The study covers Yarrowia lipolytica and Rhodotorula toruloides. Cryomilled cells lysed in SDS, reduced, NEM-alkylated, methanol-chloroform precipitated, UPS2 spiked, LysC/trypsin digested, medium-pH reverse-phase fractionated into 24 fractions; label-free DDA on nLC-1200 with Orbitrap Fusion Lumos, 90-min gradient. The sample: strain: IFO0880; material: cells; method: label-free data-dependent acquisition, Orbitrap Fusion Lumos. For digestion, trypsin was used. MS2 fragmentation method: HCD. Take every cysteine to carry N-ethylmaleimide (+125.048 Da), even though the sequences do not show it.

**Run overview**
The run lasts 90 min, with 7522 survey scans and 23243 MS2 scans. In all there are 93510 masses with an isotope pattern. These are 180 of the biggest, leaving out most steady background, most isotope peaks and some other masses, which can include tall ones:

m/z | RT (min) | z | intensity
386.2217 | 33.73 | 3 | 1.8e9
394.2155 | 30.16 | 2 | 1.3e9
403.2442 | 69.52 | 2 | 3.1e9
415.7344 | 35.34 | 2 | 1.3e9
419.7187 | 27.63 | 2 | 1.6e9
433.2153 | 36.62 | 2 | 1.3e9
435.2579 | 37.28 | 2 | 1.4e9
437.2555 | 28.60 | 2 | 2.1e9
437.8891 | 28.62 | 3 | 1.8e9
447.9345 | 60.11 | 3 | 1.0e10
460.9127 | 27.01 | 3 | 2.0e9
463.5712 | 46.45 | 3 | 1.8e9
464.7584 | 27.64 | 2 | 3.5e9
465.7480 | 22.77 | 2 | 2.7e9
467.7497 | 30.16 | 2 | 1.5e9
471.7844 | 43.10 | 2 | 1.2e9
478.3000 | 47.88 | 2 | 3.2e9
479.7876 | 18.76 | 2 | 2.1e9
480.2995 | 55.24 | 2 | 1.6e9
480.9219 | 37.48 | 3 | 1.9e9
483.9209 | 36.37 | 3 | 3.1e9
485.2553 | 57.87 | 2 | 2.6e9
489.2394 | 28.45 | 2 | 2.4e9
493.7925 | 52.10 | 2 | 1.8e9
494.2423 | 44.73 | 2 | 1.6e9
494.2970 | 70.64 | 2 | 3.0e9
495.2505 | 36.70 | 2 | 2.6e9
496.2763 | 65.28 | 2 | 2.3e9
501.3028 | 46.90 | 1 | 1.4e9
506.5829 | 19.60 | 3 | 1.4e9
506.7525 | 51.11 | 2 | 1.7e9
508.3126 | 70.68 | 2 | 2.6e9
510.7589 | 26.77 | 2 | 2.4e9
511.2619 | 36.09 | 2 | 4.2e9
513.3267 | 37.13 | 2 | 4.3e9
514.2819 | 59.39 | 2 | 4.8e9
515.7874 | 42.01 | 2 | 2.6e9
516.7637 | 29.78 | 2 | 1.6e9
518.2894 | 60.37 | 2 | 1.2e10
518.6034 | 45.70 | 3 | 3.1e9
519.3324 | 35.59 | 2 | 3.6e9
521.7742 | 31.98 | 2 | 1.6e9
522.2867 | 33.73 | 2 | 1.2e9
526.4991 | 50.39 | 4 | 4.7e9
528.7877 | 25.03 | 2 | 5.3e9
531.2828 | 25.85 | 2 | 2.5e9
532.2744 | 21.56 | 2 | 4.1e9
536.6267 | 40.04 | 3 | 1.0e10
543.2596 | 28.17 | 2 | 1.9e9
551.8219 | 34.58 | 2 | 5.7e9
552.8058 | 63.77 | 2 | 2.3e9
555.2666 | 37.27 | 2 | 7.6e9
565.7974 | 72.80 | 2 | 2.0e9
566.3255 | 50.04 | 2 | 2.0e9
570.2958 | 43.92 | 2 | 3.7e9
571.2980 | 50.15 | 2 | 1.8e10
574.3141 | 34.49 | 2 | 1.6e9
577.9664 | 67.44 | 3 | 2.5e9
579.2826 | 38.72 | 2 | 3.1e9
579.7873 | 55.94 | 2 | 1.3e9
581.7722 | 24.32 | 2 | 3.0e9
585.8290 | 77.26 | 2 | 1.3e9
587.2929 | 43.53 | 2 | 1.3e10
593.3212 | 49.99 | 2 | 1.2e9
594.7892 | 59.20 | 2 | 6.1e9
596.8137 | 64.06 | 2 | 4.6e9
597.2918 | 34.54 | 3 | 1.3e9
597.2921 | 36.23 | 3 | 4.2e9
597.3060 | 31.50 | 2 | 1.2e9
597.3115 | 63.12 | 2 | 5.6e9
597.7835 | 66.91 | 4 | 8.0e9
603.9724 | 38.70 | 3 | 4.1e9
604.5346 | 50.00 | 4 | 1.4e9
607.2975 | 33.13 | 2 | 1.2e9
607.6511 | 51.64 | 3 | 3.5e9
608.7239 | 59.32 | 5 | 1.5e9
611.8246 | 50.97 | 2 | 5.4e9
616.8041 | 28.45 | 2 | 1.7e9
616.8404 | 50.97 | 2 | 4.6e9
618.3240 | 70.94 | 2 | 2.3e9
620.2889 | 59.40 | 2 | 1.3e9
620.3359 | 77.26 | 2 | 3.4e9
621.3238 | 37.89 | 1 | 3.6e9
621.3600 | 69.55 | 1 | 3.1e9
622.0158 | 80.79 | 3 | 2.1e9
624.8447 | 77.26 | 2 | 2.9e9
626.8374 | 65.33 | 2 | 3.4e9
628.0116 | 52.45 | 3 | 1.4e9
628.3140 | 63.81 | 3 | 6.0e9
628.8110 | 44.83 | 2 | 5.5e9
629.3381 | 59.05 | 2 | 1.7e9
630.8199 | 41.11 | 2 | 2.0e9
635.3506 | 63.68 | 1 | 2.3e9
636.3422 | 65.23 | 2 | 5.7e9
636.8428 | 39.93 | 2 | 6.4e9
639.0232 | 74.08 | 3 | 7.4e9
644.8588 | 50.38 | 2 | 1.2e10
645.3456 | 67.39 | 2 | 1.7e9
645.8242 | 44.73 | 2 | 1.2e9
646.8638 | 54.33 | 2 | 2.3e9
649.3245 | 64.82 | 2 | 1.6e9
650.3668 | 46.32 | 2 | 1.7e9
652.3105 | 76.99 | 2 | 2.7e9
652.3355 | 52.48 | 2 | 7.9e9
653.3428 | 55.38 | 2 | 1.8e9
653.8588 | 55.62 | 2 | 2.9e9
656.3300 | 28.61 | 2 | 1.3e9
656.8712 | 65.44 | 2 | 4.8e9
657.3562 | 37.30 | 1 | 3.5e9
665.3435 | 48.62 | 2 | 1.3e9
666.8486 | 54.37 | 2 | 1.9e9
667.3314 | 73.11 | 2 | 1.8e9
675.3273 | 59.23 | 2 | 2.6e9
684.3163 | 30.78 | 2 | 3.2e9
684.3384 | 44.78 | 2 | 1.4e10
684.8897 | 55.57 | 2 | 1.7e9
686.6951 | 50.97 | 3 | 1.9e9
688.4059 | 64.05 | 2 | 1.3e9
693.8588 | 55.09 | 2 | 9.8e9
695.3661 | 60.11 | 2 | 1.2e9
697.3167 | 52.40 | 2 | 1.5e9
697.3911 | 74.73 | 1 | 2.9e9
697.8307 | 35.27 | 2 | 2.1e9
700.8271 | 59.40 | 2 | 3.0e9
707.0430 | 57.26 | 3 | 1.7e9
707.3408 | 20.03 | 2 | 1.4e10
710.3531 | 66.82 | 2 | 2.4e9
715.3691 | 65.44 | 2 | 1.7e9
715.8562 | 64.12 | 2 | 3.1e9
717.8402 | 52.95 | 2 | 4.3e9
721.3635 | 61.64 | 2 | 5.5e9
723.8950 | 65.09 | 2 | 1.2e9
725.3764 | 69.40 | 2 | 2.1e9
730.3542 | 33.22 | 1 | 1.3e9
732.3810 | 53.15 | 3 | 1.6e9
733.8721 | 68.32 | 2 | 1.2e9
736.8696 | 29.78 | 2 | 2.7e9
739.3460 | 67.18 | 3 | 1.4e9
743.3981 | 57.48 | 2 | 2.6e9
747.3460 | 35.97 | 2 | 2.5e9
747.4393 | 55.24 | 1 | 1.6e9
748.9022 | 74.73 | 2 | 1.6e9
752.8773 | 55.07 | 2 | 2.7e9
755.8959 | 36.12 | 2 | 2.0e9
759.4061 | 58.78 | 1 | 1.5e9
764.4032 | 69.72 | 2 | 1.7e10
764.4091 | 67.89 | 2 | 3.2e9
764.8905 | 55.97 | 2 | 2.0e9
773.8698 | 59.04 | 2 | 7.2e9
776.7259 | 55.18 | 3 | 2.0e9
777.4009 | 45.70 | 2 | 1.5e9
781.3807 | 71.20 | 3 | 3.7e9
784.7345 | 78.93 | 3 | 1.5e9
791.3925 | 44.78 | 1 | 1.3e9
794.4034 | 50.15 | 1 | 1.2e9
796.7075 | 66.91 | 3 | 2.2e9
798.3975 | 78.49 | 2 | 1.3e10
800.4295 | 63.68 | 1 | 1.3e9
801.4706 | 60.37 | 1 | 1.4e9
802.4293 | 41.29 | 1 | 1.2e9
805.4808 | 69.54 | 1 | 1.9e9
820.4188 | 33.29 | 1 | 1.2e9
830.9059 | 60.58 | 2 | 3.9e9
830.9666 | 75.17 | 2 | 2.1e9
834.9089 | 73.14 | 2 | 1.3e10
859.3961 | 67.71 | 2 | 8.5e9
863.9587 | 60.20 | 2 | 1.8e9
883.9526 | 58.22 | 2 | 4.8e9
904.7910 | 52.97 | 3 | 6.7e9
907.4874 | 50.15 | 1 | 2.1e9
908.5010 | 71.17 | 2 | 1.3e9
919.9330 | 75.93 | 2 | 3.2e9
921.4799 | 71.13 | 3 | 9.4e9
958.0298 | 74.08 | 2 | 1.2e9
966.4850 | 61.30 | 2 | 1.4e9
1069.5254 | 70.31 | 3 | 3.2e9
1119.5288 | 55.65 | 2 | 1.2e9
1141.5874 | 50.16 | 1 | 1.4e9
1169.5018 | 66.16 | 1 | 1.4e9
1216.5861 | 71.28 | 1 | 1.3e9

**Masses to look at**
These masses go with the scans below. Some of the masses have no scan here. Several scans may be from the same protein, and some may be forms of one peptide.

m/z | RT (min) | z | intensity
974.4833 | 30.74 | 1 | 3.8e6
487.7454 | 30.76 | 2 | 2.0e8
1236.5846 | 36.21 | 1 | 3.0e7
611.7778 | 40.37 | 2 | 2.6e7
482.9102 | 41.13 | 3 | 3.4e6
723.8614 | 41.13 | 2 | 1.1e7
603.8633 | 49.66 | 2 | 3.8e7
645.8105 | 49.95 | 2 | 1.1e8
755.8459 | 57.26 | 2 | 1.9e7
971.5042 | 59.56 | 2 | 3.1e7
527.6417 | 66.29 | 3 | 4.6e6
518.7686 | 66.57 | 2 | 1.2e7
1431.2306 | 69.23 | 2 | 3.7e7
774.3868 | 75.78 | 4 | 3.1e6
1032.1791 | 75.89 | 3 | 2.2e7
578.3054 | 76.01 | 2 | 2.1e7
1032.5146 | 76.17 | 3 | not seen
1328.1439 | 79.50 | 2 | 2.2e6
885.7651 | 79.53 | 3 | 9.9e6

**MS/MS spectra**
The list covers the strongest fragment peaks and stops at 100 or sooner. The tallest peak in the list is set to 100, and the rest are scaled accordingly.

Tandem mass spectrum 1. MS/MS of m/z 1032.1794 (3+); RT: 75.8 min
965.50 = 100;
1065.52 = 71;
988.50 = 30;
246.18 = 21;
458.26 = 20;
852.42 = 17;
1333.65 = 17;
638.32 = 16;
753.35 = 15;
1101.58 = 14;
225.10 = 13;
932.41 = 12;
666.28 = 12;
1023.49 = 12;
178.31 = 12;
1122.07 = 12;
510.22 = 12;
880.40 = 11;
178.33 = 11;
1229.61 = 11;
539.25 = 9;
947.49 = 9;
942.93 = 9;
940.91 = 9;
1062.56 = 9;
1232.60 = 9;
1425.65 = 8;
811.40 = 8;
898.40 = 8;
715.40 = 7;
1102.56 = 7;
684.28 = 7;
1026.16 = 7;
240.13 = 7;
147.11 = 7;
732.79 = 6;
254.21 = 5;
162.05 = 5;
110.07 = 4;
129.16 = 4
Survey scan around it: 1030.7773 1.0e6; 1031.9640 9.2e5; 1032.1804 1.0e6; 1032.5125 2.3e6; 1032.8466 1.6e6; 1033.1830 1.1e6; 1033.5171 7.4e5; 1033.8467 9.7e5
What each peak is: [(147.11, "y1"), (246.18, "y2"), (458.26, "y4"), (715.40, "y6"), (988.50, "y9"), (1101.58, "y10"), (1232.60, "y11"), (1333.65, "y12"), (1065.52, "y20++"), (1122.07, "y21++"), (225.10, "b2"), (539.25, "b5"), (638.32, "b6"), (753.35, "b7"), (852.42, "b8"), (965.50, "b9"), (1062.56, "b10"), (947.49, "b9-H2O"), (1026.16, "prec-H2O+++"), (510.22, "int PPEAD"), (110.07, "immonium H")]
Assignment: HSNSLVDVLPPEADSSITMLGSEEKPDVK, 99%
Protein: 26S proteasome regulatory subunit 6B homolog (Rt10032_c09g3752, A0A511KIK3)

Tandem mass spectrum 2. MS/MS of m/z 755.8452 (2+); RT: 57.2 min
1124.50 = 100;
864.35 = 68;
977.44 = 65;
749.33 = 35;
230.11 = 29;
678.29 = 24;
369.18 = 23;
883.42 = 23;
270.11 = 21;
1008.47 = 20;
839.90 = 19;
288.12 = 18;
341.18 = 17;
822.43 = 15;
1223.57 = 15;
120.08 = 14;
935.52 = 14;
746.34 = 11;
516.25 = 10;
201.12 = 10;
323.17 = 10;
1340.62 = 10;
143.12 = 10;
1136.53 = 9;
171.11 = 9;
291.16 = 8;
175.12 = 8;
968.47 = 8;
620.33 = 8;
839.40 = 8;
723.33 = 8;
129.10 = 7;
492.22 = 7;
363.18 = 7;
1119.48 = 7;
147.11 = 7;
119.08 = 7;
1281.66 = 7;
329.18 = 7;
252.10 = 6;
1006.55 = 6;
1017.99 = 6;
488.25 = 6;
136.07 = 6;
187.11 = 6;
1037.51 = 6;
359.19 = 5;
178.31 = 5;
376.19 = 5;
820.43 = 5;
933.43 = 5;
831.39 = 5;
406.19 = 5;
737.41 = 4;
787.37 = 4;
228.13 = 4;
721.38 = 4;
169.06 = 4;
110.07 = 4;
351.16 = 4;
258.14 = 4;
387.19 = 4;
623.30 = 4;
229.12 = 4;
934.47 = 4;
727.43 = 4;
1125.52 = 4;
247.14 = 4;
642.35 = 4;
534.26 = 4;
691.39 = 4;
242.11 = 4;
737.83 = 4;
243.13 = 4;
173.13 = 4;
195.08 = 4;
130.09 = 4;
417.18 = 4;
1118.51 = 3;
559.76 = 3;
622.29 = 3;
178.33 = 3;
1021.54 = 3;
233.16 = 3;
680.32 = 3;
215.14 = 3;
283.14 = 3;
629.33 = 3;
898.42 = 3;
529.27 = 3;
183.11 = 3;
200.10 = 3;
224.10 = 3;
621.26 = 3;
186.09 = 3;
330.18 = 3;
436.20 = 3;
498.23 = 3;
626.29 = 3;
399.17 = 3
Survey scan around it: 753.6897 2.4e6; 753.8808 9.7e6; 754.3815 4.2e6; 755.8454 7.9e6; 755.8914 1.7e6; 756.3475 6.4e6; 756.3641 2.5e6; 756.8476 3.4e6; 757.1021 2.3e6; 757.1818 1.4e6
What each peak is: [(175.12, "y1"), (363.18, "y3"), (492.22, "y4"), (621.26, "y5"), (678.29, "y6"), (749.33, "y7"), (864.35, "y8"), (977.44, "y9"), (1124.50, "y10"), (1223.57, "y11"), (288.12, "b3"), (387.19, "b4"), (534.26, "b5"), (169.06, "b2-H2O"), (270.11, "b3-H2O"), (369.18, "b4-H2O"), (516.25, "b5-H2O"), (629.33, "b6-H2O"), (359.19, "a4"), (173.13, "int TV-CO"), (183.11, "int TV-H2O"), (201.12, "int TV"), (229.12, "int LD"), (247.14, "int VF"), (258.14, "int GTV"), (376.19, "int FLD"), (120.08, "immonium F")]
Assignment: EGTVFLDAGEEGMR, 99%
Protein: BY PROTMAP: gi|647401991|emb|CDR48298.1| RHTO0S17e00672g1_1 [Rhodosporidium toruloides] (FGENESH: predicted gene_13.122, A0A0K3CT76)
Likely also present: TQVAVSPNSNEVHIYAFDGSK [z=3] - y1 147.11, b2 230.11, y3 291.16, b3 329.18, y4 406.19, y9 1037.51

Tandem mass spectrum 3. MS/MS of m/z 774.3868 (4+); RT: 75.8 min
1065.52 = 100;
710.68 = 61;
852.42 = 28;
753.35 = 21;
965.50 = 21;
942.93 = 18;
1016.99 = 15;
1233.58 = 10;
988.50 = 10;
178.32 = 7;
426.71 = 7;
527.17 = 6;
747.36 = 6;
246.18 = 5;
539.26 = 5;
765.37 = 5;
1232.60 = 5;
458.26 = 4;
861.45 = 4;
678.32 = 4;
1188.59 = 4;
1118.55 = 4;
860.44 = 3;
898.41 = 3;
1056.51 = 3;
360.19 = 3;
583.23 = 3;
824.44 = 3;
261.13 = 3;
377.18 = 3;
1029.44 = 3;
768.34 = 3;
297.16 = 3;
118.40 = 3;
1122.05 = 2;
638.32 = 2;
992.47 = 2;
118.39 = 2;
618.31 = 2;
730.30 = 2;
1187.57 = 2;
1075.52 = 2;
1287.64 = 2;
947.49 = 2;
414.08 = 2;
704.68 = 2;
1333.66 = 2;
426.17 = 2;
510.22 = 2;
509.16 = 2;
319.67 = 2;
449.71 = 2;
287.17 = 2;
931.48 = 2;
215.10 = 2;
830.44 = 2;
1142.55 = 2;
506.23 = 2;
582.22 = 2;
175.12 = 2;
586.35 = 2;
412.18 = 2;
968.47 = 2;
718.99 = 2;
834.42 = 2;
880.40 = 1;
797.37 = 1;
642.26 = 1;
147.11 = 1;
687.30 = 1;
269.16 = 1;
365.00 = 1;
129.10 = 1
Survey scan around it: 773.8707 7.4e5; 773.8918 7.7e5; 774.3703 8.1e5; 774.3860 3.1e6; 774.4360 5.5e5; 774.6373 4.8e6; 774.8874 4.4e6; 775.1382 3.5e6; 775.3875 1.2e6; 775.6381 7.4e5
The same neutral mass as scan 1, in a different charge state and at about the same time. Shared peaks include that scan's b9, y1, y2, y4, y9, y12, y20++ and y21++.
What each peak is: [(147.11, "y1"), (246.18, "y2"), (458.26, "y4"), (586.35, "y5"), (931.48, "y8"), (988.50, "y9"), (1333.66, "y12"), (968.47, "y18++"), (1016.99, "y19++"), (678.32, "y19+++"), (1065.52, "y20++"), (710.68, "y20+++"), (1122.05, "y21++"), (426.17, "b4"), (539.26, "b5"), (638.32, "b6"), (319.67, "b6++"), (753.35, "b7"), (377.18, "b7++"), (852.42, "b8"), (426.71, "b8++"), (965.50, "b9"), (129.10, "y1-H2O"), (1056.51, "y20-H2O++"), (261.13, "b5-H2O++"), (834.42, "b8-H2O"), (947.49, "b9-H2O"), (215.10, "int VD"), (510.22, "int PPEAD")]
Assignment: HSNSLVDVLPPEADSSITMLGSEEKPDVK, 99%
Protein: 26S proteasome regulatory subunit 6B homolog (Rt10032_c09g3752, A0A511KIK3)

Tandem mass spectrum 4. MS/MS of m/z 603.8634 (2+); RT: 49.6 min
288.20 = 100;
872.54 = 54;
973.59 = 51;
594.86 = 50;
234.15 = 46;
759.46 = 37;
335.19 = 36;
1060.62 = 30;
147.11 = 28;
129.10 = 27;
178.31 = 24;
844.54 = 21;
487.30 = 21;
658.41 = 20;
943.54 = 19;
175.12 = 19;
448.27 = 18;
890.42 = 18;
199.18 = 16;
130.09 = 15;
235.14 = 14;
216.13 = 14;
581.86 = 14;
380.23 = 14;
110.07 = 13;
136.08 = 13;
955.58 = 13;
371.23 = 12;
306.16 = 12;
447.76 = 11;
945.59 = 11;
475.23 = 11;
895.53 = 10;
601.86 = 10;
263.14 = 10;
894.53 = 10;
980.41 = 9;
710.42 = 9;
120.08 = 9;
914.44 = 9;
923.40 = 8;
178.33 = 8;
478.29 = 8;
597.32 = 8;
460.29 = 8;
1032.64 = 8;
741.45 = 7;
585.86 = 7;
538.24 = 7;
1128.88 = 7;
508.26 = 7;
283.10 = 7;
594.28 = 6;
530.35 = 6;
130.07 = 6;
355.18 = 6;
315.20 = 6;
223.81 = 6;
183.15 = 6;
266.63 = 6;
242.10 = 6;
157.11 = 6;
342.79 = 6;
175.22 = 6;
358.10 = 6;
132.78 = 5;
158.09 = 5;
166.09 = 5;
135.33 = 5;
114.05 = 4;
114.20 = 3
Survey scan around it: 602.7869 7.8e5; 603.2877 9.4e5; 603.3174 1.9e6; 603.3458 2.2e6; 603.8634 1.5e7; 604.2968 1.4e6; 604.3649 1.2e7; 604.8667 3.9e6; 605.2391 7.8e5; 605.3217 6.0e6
What each peak is: [(147.11, "y1"), (234.15, "y2"), (335.19, "y3"), (530.35, "b4"), (658.41, "b5"), (759.46, "b6"), (380.23, "b6++"), (872.54, "b7"), (973.59, "b8"), (487.30, "b8++"), (1060.62, "b9"), (129.10, "y1-H2O"), (130.09, "y1-NH3"), (216.13, "y2-H2O"), (741.45, "b6-H2O"), (371.23, "b6-H2O++"), (955.58, "b8-H2O"), (478.29, "b8-H2O++"), (844.54, "a7"), (945.59, "a8"), (594.86, "prec-H2O++"), (120.08, "immonium F")]
Assignment: RLIFQTITSK, 99%
Protein: 26S proteasome regulatory subunit 6B homolog (Rt10032_c09g3752, A0A511KIK3)

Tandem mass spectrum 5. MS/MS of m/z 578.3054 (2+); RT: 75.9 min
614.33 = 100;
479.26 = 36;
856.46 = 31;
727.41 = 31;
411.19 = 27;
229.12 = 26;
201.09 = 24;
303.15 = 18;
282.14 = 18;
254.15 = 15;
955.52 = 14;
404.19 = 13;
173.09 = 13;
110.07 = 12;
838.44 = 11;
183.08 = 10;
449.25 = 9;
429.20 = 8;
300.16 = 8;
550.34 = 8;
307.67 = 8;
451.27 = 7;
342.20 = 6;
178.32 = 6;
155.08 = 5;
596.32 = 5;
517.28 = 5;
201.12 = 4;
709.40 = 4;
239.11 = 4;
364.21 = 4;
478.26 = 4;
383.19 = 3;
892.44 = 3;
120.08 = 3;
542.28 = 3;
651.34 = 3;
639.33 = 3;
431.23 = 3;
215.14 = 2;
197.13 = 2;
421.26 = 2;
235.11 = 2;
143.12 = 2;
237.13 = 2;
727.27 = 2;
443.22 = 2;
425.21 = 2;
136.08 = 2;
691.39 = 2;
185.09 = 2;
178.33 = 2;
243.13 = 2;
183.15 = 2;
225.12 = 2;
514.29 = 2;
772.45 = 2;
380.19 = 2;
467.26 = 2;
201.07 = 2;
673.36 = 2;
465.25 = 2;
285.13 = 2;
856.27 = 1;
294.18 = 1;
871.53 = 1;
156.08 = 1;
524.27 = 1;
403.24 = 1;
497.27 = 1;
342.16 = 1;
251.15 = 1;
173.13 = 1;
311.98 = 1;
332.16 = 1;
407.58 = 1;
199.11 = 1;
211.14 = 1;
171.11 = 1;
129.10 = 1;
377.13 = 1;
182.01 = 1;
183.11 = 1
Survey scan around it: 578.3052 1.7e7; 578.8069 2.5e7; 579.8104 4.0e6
What each peak is: [(303.15, "y2"), (404.19, "y3"), (517.28, "y4"), (614.33, "y5"), (307.67, "y5++"), (727.41, "y6"), (364.21, "y6++"), (856.46, "y7"), (955.52, "y8"), (478.26, "y8++"), (201.09, "b2"), (300.16, "b3"), (429.20, "b4"), (542.28, "b5"), (639.33, "b6"), (285.13, "y2-H2O"), (596.32, "y5-H2O"), (709.40, "y6-H2O"), (838.44, "y7-H2O"), (183.08, "b2-H2O"), (282.14, "b3-H2O"), (411.19, "b4-H2O"), (524.27, "b5-H2O"), (173.09, "a2"), (514.29, "a5"), (143.12, "int AV-CO"), (171.11, "int AV"), (183.15, "int LP-CO"), (197.13, "int LT-H2O"), (201.12, "int VE-CO"), (211.14, "int LP"), (215.14, "int LT"), (225.12, "int EL-H2O"), (229.12, "int VE"), (239.11, "int TH"), (243.13, "int EL"), (342.20, "int VEL"), (449.25, "int PLTH"), (110.07, "immonium H"), (120.08, "immonium F")]
Assignment: EAVELPLTHF, 99%
Protein: 26S proteasome regulatory subunit 6B homolog (Rt10032_c09g3752, A0A511KIK3)

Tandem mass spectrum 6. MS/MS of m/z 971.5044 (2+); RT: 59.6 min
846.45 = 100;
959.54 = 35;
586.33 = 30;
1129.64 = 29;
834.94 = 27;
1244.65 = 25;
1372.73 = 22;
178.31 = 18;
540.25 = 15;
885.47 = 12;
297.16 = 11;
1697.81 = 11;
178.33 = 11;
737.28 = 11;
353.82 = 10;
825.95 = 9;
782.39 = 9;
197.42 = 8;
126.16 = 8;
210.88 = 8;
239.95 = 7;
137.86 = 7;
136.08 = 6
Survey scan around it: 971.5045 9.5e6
What each peak is: [(586.33, "y6"), (846.45, "y8"), (959.54, "y9"), (1129.64, "y11"), (1372.73, "y13"), (834.94, "y16++"), (885.47, "y17++"), (825.95, "y16-H2O++"), (297.16, "int PAQ"), (540.25, "int PAQQD"), (136.08, "immonium Y")]
Assignment: TATPAQQDGLLPYPAAATR, 90%
Protein: Uncharacterized protein (FGENESH: predicted gene_6.253, A0A0K3CG27)

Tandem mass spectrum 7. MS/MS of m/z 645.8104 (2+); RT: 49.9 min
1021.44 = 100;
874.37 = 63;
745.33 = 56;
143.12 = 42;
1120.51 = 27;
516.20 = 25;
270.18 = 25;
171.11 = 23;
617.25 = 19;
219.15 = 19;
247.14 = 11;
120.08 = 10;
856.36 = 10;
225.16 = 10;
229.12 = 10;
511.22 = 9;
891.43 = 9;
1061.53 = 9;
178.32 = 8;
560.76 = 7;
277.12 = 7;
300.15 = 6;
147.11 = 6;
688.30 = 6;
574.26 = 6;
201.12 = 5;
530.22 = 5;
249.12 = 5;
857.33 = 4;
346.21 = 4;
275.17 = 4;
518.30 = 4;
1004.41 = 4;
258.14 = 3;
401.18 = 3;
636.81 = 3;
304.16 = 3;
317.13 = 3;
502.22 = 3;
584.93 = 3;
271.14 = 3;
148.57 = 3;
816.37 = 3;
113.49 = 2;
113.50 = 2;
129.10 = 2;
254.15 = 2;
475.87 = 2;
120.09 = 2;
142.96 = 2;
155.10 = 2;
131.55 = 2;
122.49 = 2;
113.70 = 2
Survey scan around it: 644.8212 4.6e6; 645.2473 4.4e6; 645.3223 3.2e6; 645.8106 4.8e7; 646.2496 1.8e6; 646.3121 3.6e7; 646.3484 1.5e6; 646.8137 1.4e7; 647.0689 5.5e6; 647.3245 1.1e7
What each peak is: [(147.11, "y1"), (275.17, "y2"), (346.21, "y3"), (574.26, "y4"), (688.30, "y5"), (745.33, "y6"), (874.37, "y7"), (1021.44, "y8"), (511.22, "y8++"), (1120.51, "y9"), (560.76, "y9++"), (171.11, "b2"), (270.18, "b3"), (129.10, "y1-H2O"), (258.14, "y2-NH3"), (856.36, "y7-H2O"), (857.33, "y7-NH3"), (1004.41, "y8-NH3"), (502.22, "y8-H2O++"), (143.12, "a2"), (636.81, "prec-H2O++"), (219.15, "int VF-CO"), (247.14, "int VF"), (249.12, "int FE-CO"), (277.12, "int FE"), (120.08, "immonium F")]
Assignment: GIVFEGNCAQK, 99%
Protein: BY PROTMAP: gi|647401991|emb|CDR48298.1| RHTO0S17e00672g1_1 [Rhodosporidium toruloides] (FGENESH: predicted gene_13.122, A0A0K3CT76)

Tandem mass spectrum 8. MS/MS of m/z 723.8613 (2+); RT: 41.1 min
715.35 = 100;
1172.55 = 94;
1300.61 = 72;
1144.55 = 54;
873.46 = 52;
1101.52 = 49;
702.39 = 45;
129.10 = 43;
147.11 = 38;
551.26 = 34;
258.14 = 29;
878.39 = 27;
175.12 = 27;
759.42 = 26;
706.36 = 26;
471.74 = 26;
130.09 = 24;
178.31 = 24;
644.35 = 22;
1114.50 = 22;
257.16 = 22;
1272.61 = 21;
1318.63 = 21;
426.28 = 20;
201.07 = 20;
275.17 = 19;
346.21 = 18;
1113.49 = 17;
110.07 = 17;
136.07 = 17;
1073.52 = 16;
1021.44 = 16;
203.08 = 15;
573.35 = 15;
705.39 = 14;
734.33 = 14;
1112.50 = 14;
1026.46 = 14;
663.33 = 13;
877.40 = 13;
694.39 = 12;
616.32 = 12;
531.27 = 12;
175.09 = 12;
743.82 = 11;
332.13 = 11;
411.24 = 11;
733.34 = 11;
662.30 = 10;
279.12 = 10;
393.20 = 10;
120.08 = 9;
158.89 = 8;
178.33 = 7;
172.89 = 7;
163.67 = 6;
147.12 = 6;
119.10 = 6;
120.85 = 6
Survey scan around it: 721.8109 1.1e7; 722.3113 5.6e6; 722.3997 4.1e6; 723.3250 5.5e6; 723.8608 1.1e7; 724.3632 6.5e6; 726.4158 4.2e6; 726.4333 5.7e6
Relative to scan 7, the neutral mass is about 156.10 Da heavier. Shared peaks include scan 7's y1, y2, y3 and y8. Moved by the same mass: that scan's b3 to 426.28 (b4 here).
What each peak is: [(147.11, "y1"), (275.17, "y2"), (346.21, "y3"), (1021.44, "y8"), (426.28, "b4"), (573.35, "b5"), (702.39, "b6"), (759.42, "b7"), (873.46, "b8"), (1101.52, "b9"), (551.26, "b9++"), (1172.55, "b10"), (1300.61, "b11"), (129.10, "y1-H2O"), (130.09, "y1-NH3"), (257.16, "y2-H2O"), (258.14, "y2-NH3"), (1272.61, "y11-H2O"), (1073.52, "a9"), (1144.55, "a10"), (715.35, "prec-NH3++"), (120.08, "immonium F")]
Assignment: RGIVFEGNCAQK, 99%
Protein: BY PROTMAP: gi|647401991|emb|CDR48298.1| RHTO0S17e00672g1_1 [Rhodosporidium toruloides] (FGENESH: predicted gene_13.122, A0A0K3CT76)

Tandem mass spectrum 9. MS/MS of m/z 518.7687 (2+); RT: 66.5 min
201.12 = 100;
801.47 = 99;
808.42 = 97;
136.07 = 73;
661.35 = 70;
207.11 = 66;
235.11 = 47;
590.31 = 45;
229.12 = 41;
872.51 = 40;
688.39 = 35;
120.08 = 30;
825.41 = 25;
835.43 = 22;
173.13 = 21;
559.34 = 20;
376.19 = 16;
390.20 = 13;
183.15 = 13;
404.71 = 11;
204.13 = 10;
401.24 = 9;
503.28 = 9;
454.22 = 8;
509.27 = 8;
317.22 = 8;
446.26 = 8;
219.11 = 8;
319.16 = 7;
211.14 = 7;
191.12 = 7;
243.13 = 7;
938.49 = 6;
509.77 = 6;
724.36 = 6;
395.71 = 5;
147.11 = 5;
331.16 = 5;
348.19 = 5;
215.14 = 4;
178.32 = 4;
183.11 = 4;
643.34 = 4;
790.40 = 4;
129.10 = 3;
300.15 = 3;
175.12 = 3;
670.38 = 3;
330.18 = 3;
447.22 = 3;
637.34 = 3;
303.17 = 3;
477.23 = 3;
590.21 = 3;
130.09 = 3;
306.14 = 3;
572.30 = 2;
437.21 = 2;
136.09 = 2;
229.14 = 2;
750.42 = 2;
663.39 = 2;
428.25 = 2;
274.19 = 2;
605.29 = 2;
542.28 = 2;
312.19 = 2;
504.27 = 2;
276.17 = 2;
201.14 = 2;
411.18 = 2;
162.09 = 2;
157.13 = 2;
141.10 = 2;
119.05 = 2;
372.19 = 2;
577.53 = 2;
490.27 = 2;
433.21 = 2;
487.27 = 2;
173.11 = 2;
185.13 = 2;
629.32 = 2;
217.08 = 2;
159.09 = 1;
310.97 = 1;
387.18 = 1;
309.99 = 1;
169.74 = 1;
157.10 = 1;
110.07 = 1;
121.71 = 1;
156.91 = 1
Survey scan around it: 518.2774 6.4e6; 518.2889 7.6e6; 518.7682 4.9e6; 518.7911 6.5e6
What each peak is: [(147.11, "y1"), (204.13, "y2"), (319.16, "y3"), (390.20, "y4"), (503.28, "y5"), (590.31, "y6"), (661.35, "y7"), (808.42, "y8"), (404.71, "y8++"), (229.12, "b2"), (376.19, "b3"), (447.22, "b4"), (129.10, "y1-H2O"), (130.09, "y1-NH3"), (372.19, "y4-H2O"), (572.30, "y6-H2O"), (643.34, "y7-H2O"), (790.40, "y8-H2O"), (395.71, "y8-H2O++"), (201.12, "a2"), (348.19, "a3"), (509.77, "prec-H2O++"), (157.13, "int IA-CO"), (185.13, "int IA"), (191.12, "int FA-CO"), (219.11, "int FA"), (300.15, "int IAD"), (306.14, "int FAS"), (387.18, "int SIAD"), (120.08, "immonium F")]
Assignment: DLFASIADGK, 99%
Protein: BY PROTMAP: gi|647401991|emb|CDR48298.1| RHTO0S17e00672g1_1 [Rhodosporidium toruloides] (FGENESH: predicted gene_13.122, A0A0K3CT76)
Likely also present: YALELEGLK [z=2] - b2 235.11, y3 317.22, y4 446.26, b4 477.23, y5 559.34, y6 688.39, y7 801.47, y8 872.51

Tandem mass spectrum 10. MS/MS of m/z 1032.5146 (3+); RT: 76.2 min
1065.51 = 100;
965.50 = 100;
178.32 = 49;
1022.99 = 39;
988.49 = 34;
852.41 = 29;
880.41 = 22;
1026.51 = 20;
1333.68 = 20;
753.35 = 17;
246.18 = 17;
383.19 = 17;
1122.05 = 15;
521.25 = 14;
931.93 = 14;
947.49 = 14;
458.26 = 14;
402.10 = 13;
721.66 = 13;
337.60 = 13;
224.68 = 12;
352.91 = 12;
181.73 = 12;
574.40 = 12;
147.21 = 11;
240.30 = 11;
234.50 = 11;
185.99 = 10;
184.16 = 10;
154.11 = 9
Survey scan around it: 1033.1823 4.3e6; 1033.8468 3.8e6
What each peak is: [(246.18, "y2"), (458.26, "y4"), (988.49, "y9"), (1333.68, "y12"), (1065.51, "y20++"), (1122.05, "y21++"), (753.35, "b7"), (852.41, "b8"), (965.50, "b9"), (521.25, "b5-H2O"), (947.49, "b9-H2O"), (1026.51, "prec-NH3+++")]
Assignment: HSNSLVDVLPPEADSSITMLGSEEKPDVK with an M+1 precursor, 90%
Protein: 26S proteasome regulatory subunit 6B homolog (Rt10032_c09g3752, A0A511KIK3)

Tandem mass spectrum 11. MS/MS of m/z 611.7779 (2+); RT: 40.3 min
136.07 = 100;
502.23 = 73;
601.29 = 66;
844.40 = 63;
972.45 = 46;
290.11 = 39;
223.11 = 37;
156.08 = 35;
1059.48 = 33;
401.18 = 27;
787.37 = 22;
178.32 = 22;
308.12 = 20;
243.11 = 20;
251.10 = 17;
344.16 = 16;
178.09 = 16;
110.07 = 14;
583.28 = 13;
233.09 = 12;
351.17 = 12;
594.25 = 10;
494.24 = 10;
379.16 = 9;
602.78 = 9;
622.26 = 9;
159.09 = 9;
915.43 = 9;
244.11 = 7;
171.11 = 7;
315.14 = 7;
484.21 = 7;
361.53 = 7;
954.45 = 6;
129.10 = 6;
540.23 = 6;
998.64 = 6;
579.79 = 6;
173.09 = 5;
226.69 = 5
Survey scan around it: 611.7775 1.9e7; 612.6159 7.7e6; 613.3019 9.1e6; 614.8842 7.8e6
What each peak is: [(156.08, "y1"), (243.11, "y2"), (401.18, "y4"), (502.23, "y5"), (601.29, "y6"), (787.37, "y7"), (844.40, "y8"), (915.43, "y9"), (972.45, "y10"), (1059.48, "y11"), (251.10, "b2"), (308.12, "b3"), (379.16, "b4"), (622.26, "b6"), (484.21, "y5-H2O"), (583.28, "y6-H2O"), (954.45, "y10-H2O"), (233.09, "b2-H2O"), (290.11, "b3-H2O"), (223.11, "a2"), (351.17, "a4"), (602.78, "prec-H2O++"), (244.11, "int GW"), (110.07, "immonium H"), (136.07, "immonium Y"), (159.09, "immonium W")]
Assignment: YSGAGWVTGTSH, 99%
Protein: BY PROTMAP: gi|647401991|emb|CDR48298.1| RHTO0S17e00672g1_1 [Rhodosporidium toruloides] (FGENESH: predicted gene_13.122, A0A0K3CT76)

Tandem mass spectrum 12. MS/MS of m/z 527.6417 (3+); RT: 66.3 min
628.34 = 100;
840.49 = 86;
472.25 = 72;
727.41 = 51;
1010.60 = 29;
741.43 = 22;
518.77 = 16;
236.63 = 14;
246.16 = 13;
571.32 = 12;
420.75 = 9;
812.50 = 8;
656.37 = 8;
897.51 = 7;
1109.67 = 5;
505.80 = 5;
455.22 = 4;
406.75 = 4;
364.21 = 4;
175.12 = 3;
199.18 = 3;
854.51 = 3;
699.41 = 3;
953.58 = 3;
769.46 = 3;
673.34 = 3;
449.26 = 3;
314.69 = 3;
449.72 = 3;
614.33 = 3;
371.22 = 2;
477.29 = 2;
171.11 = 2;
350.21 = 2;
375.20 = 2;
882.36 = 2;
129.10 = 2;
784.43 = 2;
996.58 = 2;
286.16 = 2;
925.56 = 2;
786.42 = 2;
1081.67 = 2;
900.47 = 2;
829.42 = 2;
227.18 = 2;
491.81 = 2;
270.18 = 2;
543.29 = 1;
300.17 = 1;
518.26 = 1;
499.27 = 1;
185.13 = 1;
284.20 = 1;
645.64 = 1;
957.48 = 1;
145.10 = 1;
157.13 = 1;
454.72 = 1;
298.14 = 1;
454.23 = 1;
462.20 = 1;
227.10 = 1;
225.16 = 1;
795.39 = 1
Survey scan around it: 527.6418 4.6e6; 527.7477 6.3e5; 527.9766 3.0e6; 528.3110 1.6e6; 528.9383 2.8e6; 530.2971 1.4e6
What each peak is: [(175.12, "y1"), (246.16, "y2"), (375.20, "y3"), (472.25, "y4"), (236.63, "y4++"), (571.32, "y5"), (286.16, "y5++"), (628.34, "y6"), (741.43, "y7"), (371.22, "y7++"), (854.51, "y8"), (185.13, "b2"), (543.29, "b5"), (656.37, "b6"), (727.41, "b7"), (364.21, "b7++"), (840.49, "b8"), (420.75, "b8++"), (953.58, "b9"), (477.29, "b9++"), (1010.60, "b10"), (505.80, "b10++"), (1109.67, "b11"), (455.22, "y4-NH3"), (157.13, "a2"), (699.41, "a7"), (812.50, "a8"), (1081.67, "a11"), (171.11, "int IG"), (199.18, "int LI-CO"), (227.10, "int PE"), (227.18, "int LI"), (270.18, "int IGV"), (284.20, "int LIG"), (298.14, "int PEA")]
Assignment: AIRDSLALIGVPEAR, 99%
Protein: BY PROTMAP: gi|472582581|gb|EMS20259.1| pentatricopeptide repeat protein [Rhodosporidium toruloides NP11] (FGENESH: predicted gene_5.372, A0A0K3CIC4)

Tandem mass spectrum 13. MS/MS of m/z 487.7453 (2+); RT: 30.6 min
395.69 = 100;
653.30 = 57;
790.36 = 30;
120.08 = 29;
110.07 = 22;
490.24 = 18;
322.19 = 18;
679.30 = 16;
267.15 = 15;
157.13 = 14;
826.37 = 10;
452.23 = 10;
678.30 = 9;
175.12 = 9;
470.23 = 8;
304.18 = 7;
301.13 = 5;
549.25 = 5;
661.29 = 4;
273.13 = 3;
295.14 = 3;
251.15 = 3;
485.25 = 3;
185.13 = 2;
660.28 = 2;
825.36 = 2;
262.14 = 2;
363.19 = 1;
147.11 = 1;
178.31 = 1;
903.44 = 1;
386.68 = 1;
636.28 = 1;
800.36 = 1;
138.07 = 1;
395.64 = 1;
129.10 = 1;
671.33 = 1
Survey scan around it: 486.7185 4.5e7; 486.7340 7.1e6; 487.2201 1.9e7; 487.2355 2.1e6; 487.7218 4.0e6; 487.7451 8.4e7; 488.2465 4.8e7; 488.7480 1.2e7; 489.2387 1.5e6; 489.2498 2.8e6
What each peak is: [(175.12, "y1"), (490.24, "y3"), (653.30, "y4"), (790.36, "y5"), (395.69, "y5++"), (903.44, "y6"), (452.23, "y6++"), (185.13, "b2"), (322.19, "b3"), (485.25, "b4"), (671.33, "b5"), (636.28, "y4-NH3"), (386.68, "y5-H2O++"), (304.18, "b3-H2O"), (157.13, "a2"), (251.15, "int LH"), (273.13, "int HY-CO"), (301.13, "int HY"), (110.07, "immonium H")]
Assignment: ALHYWER, 99%
Protein: BY PROTMAP: gi|472582581|gb|EMS20259.1| pentatricopeptide repeat protein [Rhodosporidium toruloides NP11] (FGENESH: predicted gene_5.372, A0A0K3CIC4)
Likely also present: FFEGETDK [z=2] - y1 147.11, y2 262.14, b2 295.14, y3 363.19, y5 549.25, y6 678.30, y7 825.36

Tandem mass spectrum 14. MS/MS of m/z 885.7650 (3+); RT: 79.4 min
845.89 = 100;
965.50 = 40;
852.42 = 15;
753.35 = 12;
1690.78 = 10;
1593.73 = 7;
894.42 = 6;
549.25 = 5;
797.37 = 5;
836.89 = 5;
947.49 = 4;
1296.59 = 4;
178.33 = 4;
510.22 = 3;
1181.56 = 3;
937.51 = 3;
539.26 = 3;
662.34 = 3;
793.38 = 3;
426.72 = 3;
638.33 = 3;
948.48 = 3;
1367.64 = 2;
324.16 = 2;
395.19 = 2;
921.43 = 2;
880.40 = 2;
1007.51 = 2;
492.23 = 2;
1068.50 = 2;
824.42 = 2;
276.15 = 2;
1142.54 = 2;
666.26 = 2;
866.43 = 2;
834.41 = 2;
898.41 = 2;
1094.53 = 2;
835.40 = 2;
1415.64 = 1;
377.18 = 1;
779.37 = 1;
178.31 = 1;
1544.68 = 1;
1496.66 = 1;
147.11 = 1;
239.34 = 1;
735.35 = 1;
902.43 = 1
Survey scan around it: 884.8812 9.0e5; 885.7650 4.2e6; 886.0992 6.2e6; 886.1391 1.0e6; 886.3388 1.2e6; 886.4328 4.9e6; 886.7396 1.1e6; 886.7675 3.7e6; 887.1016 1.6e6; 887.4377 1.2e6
Against scan 1, the neutral mass is about 439.24 Da lighter. Recurring here: that scan's b5, b6, b7, b8, b9 and y1. Shifted by that mass, divided by the ion's charge: scan 1's y6 to 276.15 (y2 here), y9 to 549.25 (y5 here), y10 to 662.34 (y6 here), y12 to 894.42 (y8 here), y20++ to 845.89 (y16++ here).
What each peak is: [(147.11, "y1"), (276.15, "y2"), (492.23, "y4"), (549.25, "y5"), (662.34, "y6"), (793.38, "y7"), (894.42, "y8"), (1007.51, "y9"), (1094.53, "y10"), (1181.56, "y11"), (1296.59, "y12"), (1367.64, "y13"), (1496.66, "y14"), (1593.73, "y15"), (797.37, "y15++"), (1690.78, "y16"), (845.89, "y16++"), (902.43, "y17++"), (539.26, "b5"), (638.33, "b6"), (753.35, "b7"), (377.18, "b7++"), (852.42, "b8"), (426.72, "b8++"), (965.50, "b9"), (836.89, "y16-H2O++"), (735.35, "b7-H2O"), (834.41, "b8-H2O"), (835.40, "b8-NH3"), (947.49, "b9-H2O"), (948.48, "b9-NH3"), (824.42, "a8"), (937.51, "a9"), (324.16, "int PPE"), (395.19, "int PPEA"), (510.22, "int PPEAD")]
Assignment: HSNSLVDVLPPEADSSITMLGSEEK, 99%
Protein: 26S proteasome regulatory subunit 6B homolog (Rt10032_c09g3752, A0A511KIK3)

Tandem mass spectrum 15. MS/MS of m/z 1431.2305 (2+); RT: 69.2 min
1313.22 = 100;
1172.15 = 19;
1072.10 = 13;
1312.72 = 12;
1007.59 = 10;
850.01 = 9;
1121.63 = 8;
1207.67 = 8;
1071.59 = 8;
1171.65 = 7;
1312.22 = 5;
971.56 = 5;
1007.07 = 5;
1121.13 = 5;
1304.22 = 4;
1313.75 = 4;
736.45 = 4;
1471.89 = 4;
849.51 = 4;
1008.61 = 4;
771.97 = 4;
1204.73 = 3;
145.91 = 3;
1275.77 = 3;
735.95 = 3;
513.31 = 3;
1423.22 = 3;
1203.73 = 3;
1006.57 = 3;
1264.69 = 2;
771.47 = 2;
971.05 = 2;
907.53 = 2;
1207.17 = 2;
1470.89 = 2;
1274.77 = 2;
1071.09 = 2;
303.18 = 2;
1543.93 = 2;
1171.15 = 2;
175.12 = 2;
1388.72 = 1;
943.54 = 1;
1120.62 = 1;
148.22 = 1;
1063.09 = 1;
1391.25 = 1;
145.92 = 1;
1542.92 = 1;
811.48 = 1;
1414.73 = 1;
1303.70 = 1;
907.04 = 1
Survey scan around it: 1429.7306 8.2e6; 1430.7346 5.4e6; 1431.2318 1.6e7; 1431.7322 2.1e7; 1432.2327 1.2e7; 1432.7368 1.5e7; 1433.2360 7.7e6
What each peak is: none
Assignment: no confident match

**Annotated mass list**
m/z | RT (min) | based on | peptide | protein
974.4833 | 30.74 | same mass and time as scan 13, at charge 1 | ALHYWER | BY PROTMAP: gi|472582581|gb|EMS20259.1| pentatricopeptide repeat protein [Rhodosporidium toruloides NP11] (A0A0K3CIC4)
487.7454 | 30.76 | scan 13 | ALHYWER | BY PROTMAP: gi|472582581|gb|EMS20259.1| pentatricopeptide repeat protein [Rhodosporidium toruloides NP11] (A0A0K3CIC4)
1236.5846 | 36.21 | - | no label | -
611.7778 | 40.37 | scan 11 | YSGAGWVTGTSH | BY PROTMAP: gi|647401991|emb|CDR48298.1| RHTO0S17e00672g1_1 [Rhodosporidium toruloides] (A0A0K3CT76)
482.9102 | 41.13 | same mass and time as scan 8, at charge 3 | RGIVFEGNCAQK | BY PROTMAP: gi|647401991|emb|CDR48298.1| RHTO0S17e00672g1_1 [Rhodosporidium toruloides] (A0A0K3CT76)
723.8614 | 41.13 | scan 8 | RGIVFEGNCAQK | BY PROTMAP: gi|647401991|emb|CDR48298.1| RHTO0S17e00672g1_1 [Rhodosporidium toruloides] (A0A0K3CT76)
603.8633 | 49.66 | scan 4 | RLIFQTITSK | 26S proteasome regulatory subunit 6B homolog (A0A511KIK3)
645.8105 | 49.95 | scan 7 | GIVFEGNCAQK | BY PROTMAP: gi|647401991|emb|CDR48298.1| RHTO0S17e00672g1_1 [Rhodosporidium toruloides] (A0A0K3CT76)
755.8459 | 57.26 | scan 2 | EGTVFLDAGEEGMR | BY PROTMAP: gi|647401991|emb|CDR48298.1| RHTO0S17e00672g1_1 [Rhodosporidium toruloides] (A0A0K3CT76)
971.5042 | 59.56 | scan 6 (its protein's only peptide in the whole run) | TATPAQQDGLLPYPAAATR | Uncharacterized protein (A0A0K3CG27) (rests on one peptide)
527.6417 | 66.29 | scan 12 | AIRDSLALIGVPEAR | BY PROTMAP: gi|472582581|gb|EMS20259.1| pentatricopeptide repeat protein [Rhodosporidium toruloides NP11] (A0A0K3CIC4)
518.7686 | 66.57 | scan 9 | DLFASIADGK | BY PROTMAP: gi|647401991|emb|CDR48298.1| RHTO0S17e00672g1_1 [Rhodosporidium toruloides] (A0A0K3CT76)
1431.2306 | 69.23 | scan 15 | no label | -
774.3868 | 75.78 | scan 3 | HSNSLVDVLPPEADSSITMLGSEEKPDVK | 26S proteasome regulatory subunit 6B homolog (A0A511KIK3)
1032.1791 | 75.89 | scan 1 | HSNSLVDVLPPEADSSITMLGSEEKPDVK | 26S proteasome regulatory subunit 6B homolog (A0A511KIK3)
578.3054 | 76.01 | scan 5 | EAVELPLTHF | 26S proteasome regulatory subunit 6B homolog (A0A511KIK3)
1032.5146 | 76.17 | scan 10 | HSNSLVDVLPPEADSSITMLGSEEKPDVK with an M+1 precursor | 26S proteasome regulatory subunit 6B homolog (A0A511KIK3)
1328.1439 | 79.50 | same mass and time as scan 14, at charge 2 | HSNSLVDVLPPEADSSITMLGSEEK | 26S proteasome regulatory subunit 6B homolog (A0A511KIK3)
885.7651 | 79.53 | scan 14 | HSNSLVDVLPPEADSSITMLGSEEK | 26S proteasome regulatory subunit 6B homolog (A0A511KIK3)

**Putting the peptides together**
- Scans 1, 3, 4, 5, 10 and 14: 4 peptides of 26S proteasome regulatory subunit 6B homolog (Rt10032_c09g3752, A0A511KIK3). These scans cover residues 130-158, 174-183 and 337-346 of its 413 residues.
- Scans 2, 7, 8, 9 and 11: 5 peptides of BY PROTMAP: gi|647401991|emb|CDR48298.1| RHTO0S17e00672g1_1 [Rhodosporidium toruloides] (FGENESH: predicted gene_13.122, A0A0K3CT76). These scans cover residues 57-66, 141-152, 221-232 and 269-282 of its 378 residues.
- Scans 12 and 13: 2 peptides of BY PROTMAP: gi|472582581|gb|EMS20259.1| pentatricopeptide repeat protein [Rhodosporidium toruloides NP11] (FGENESH: predicted gene_5.372, A0A0K3CIC4). These scans cover residues 1050-1064 and 1402-1408 of its 1658 residues.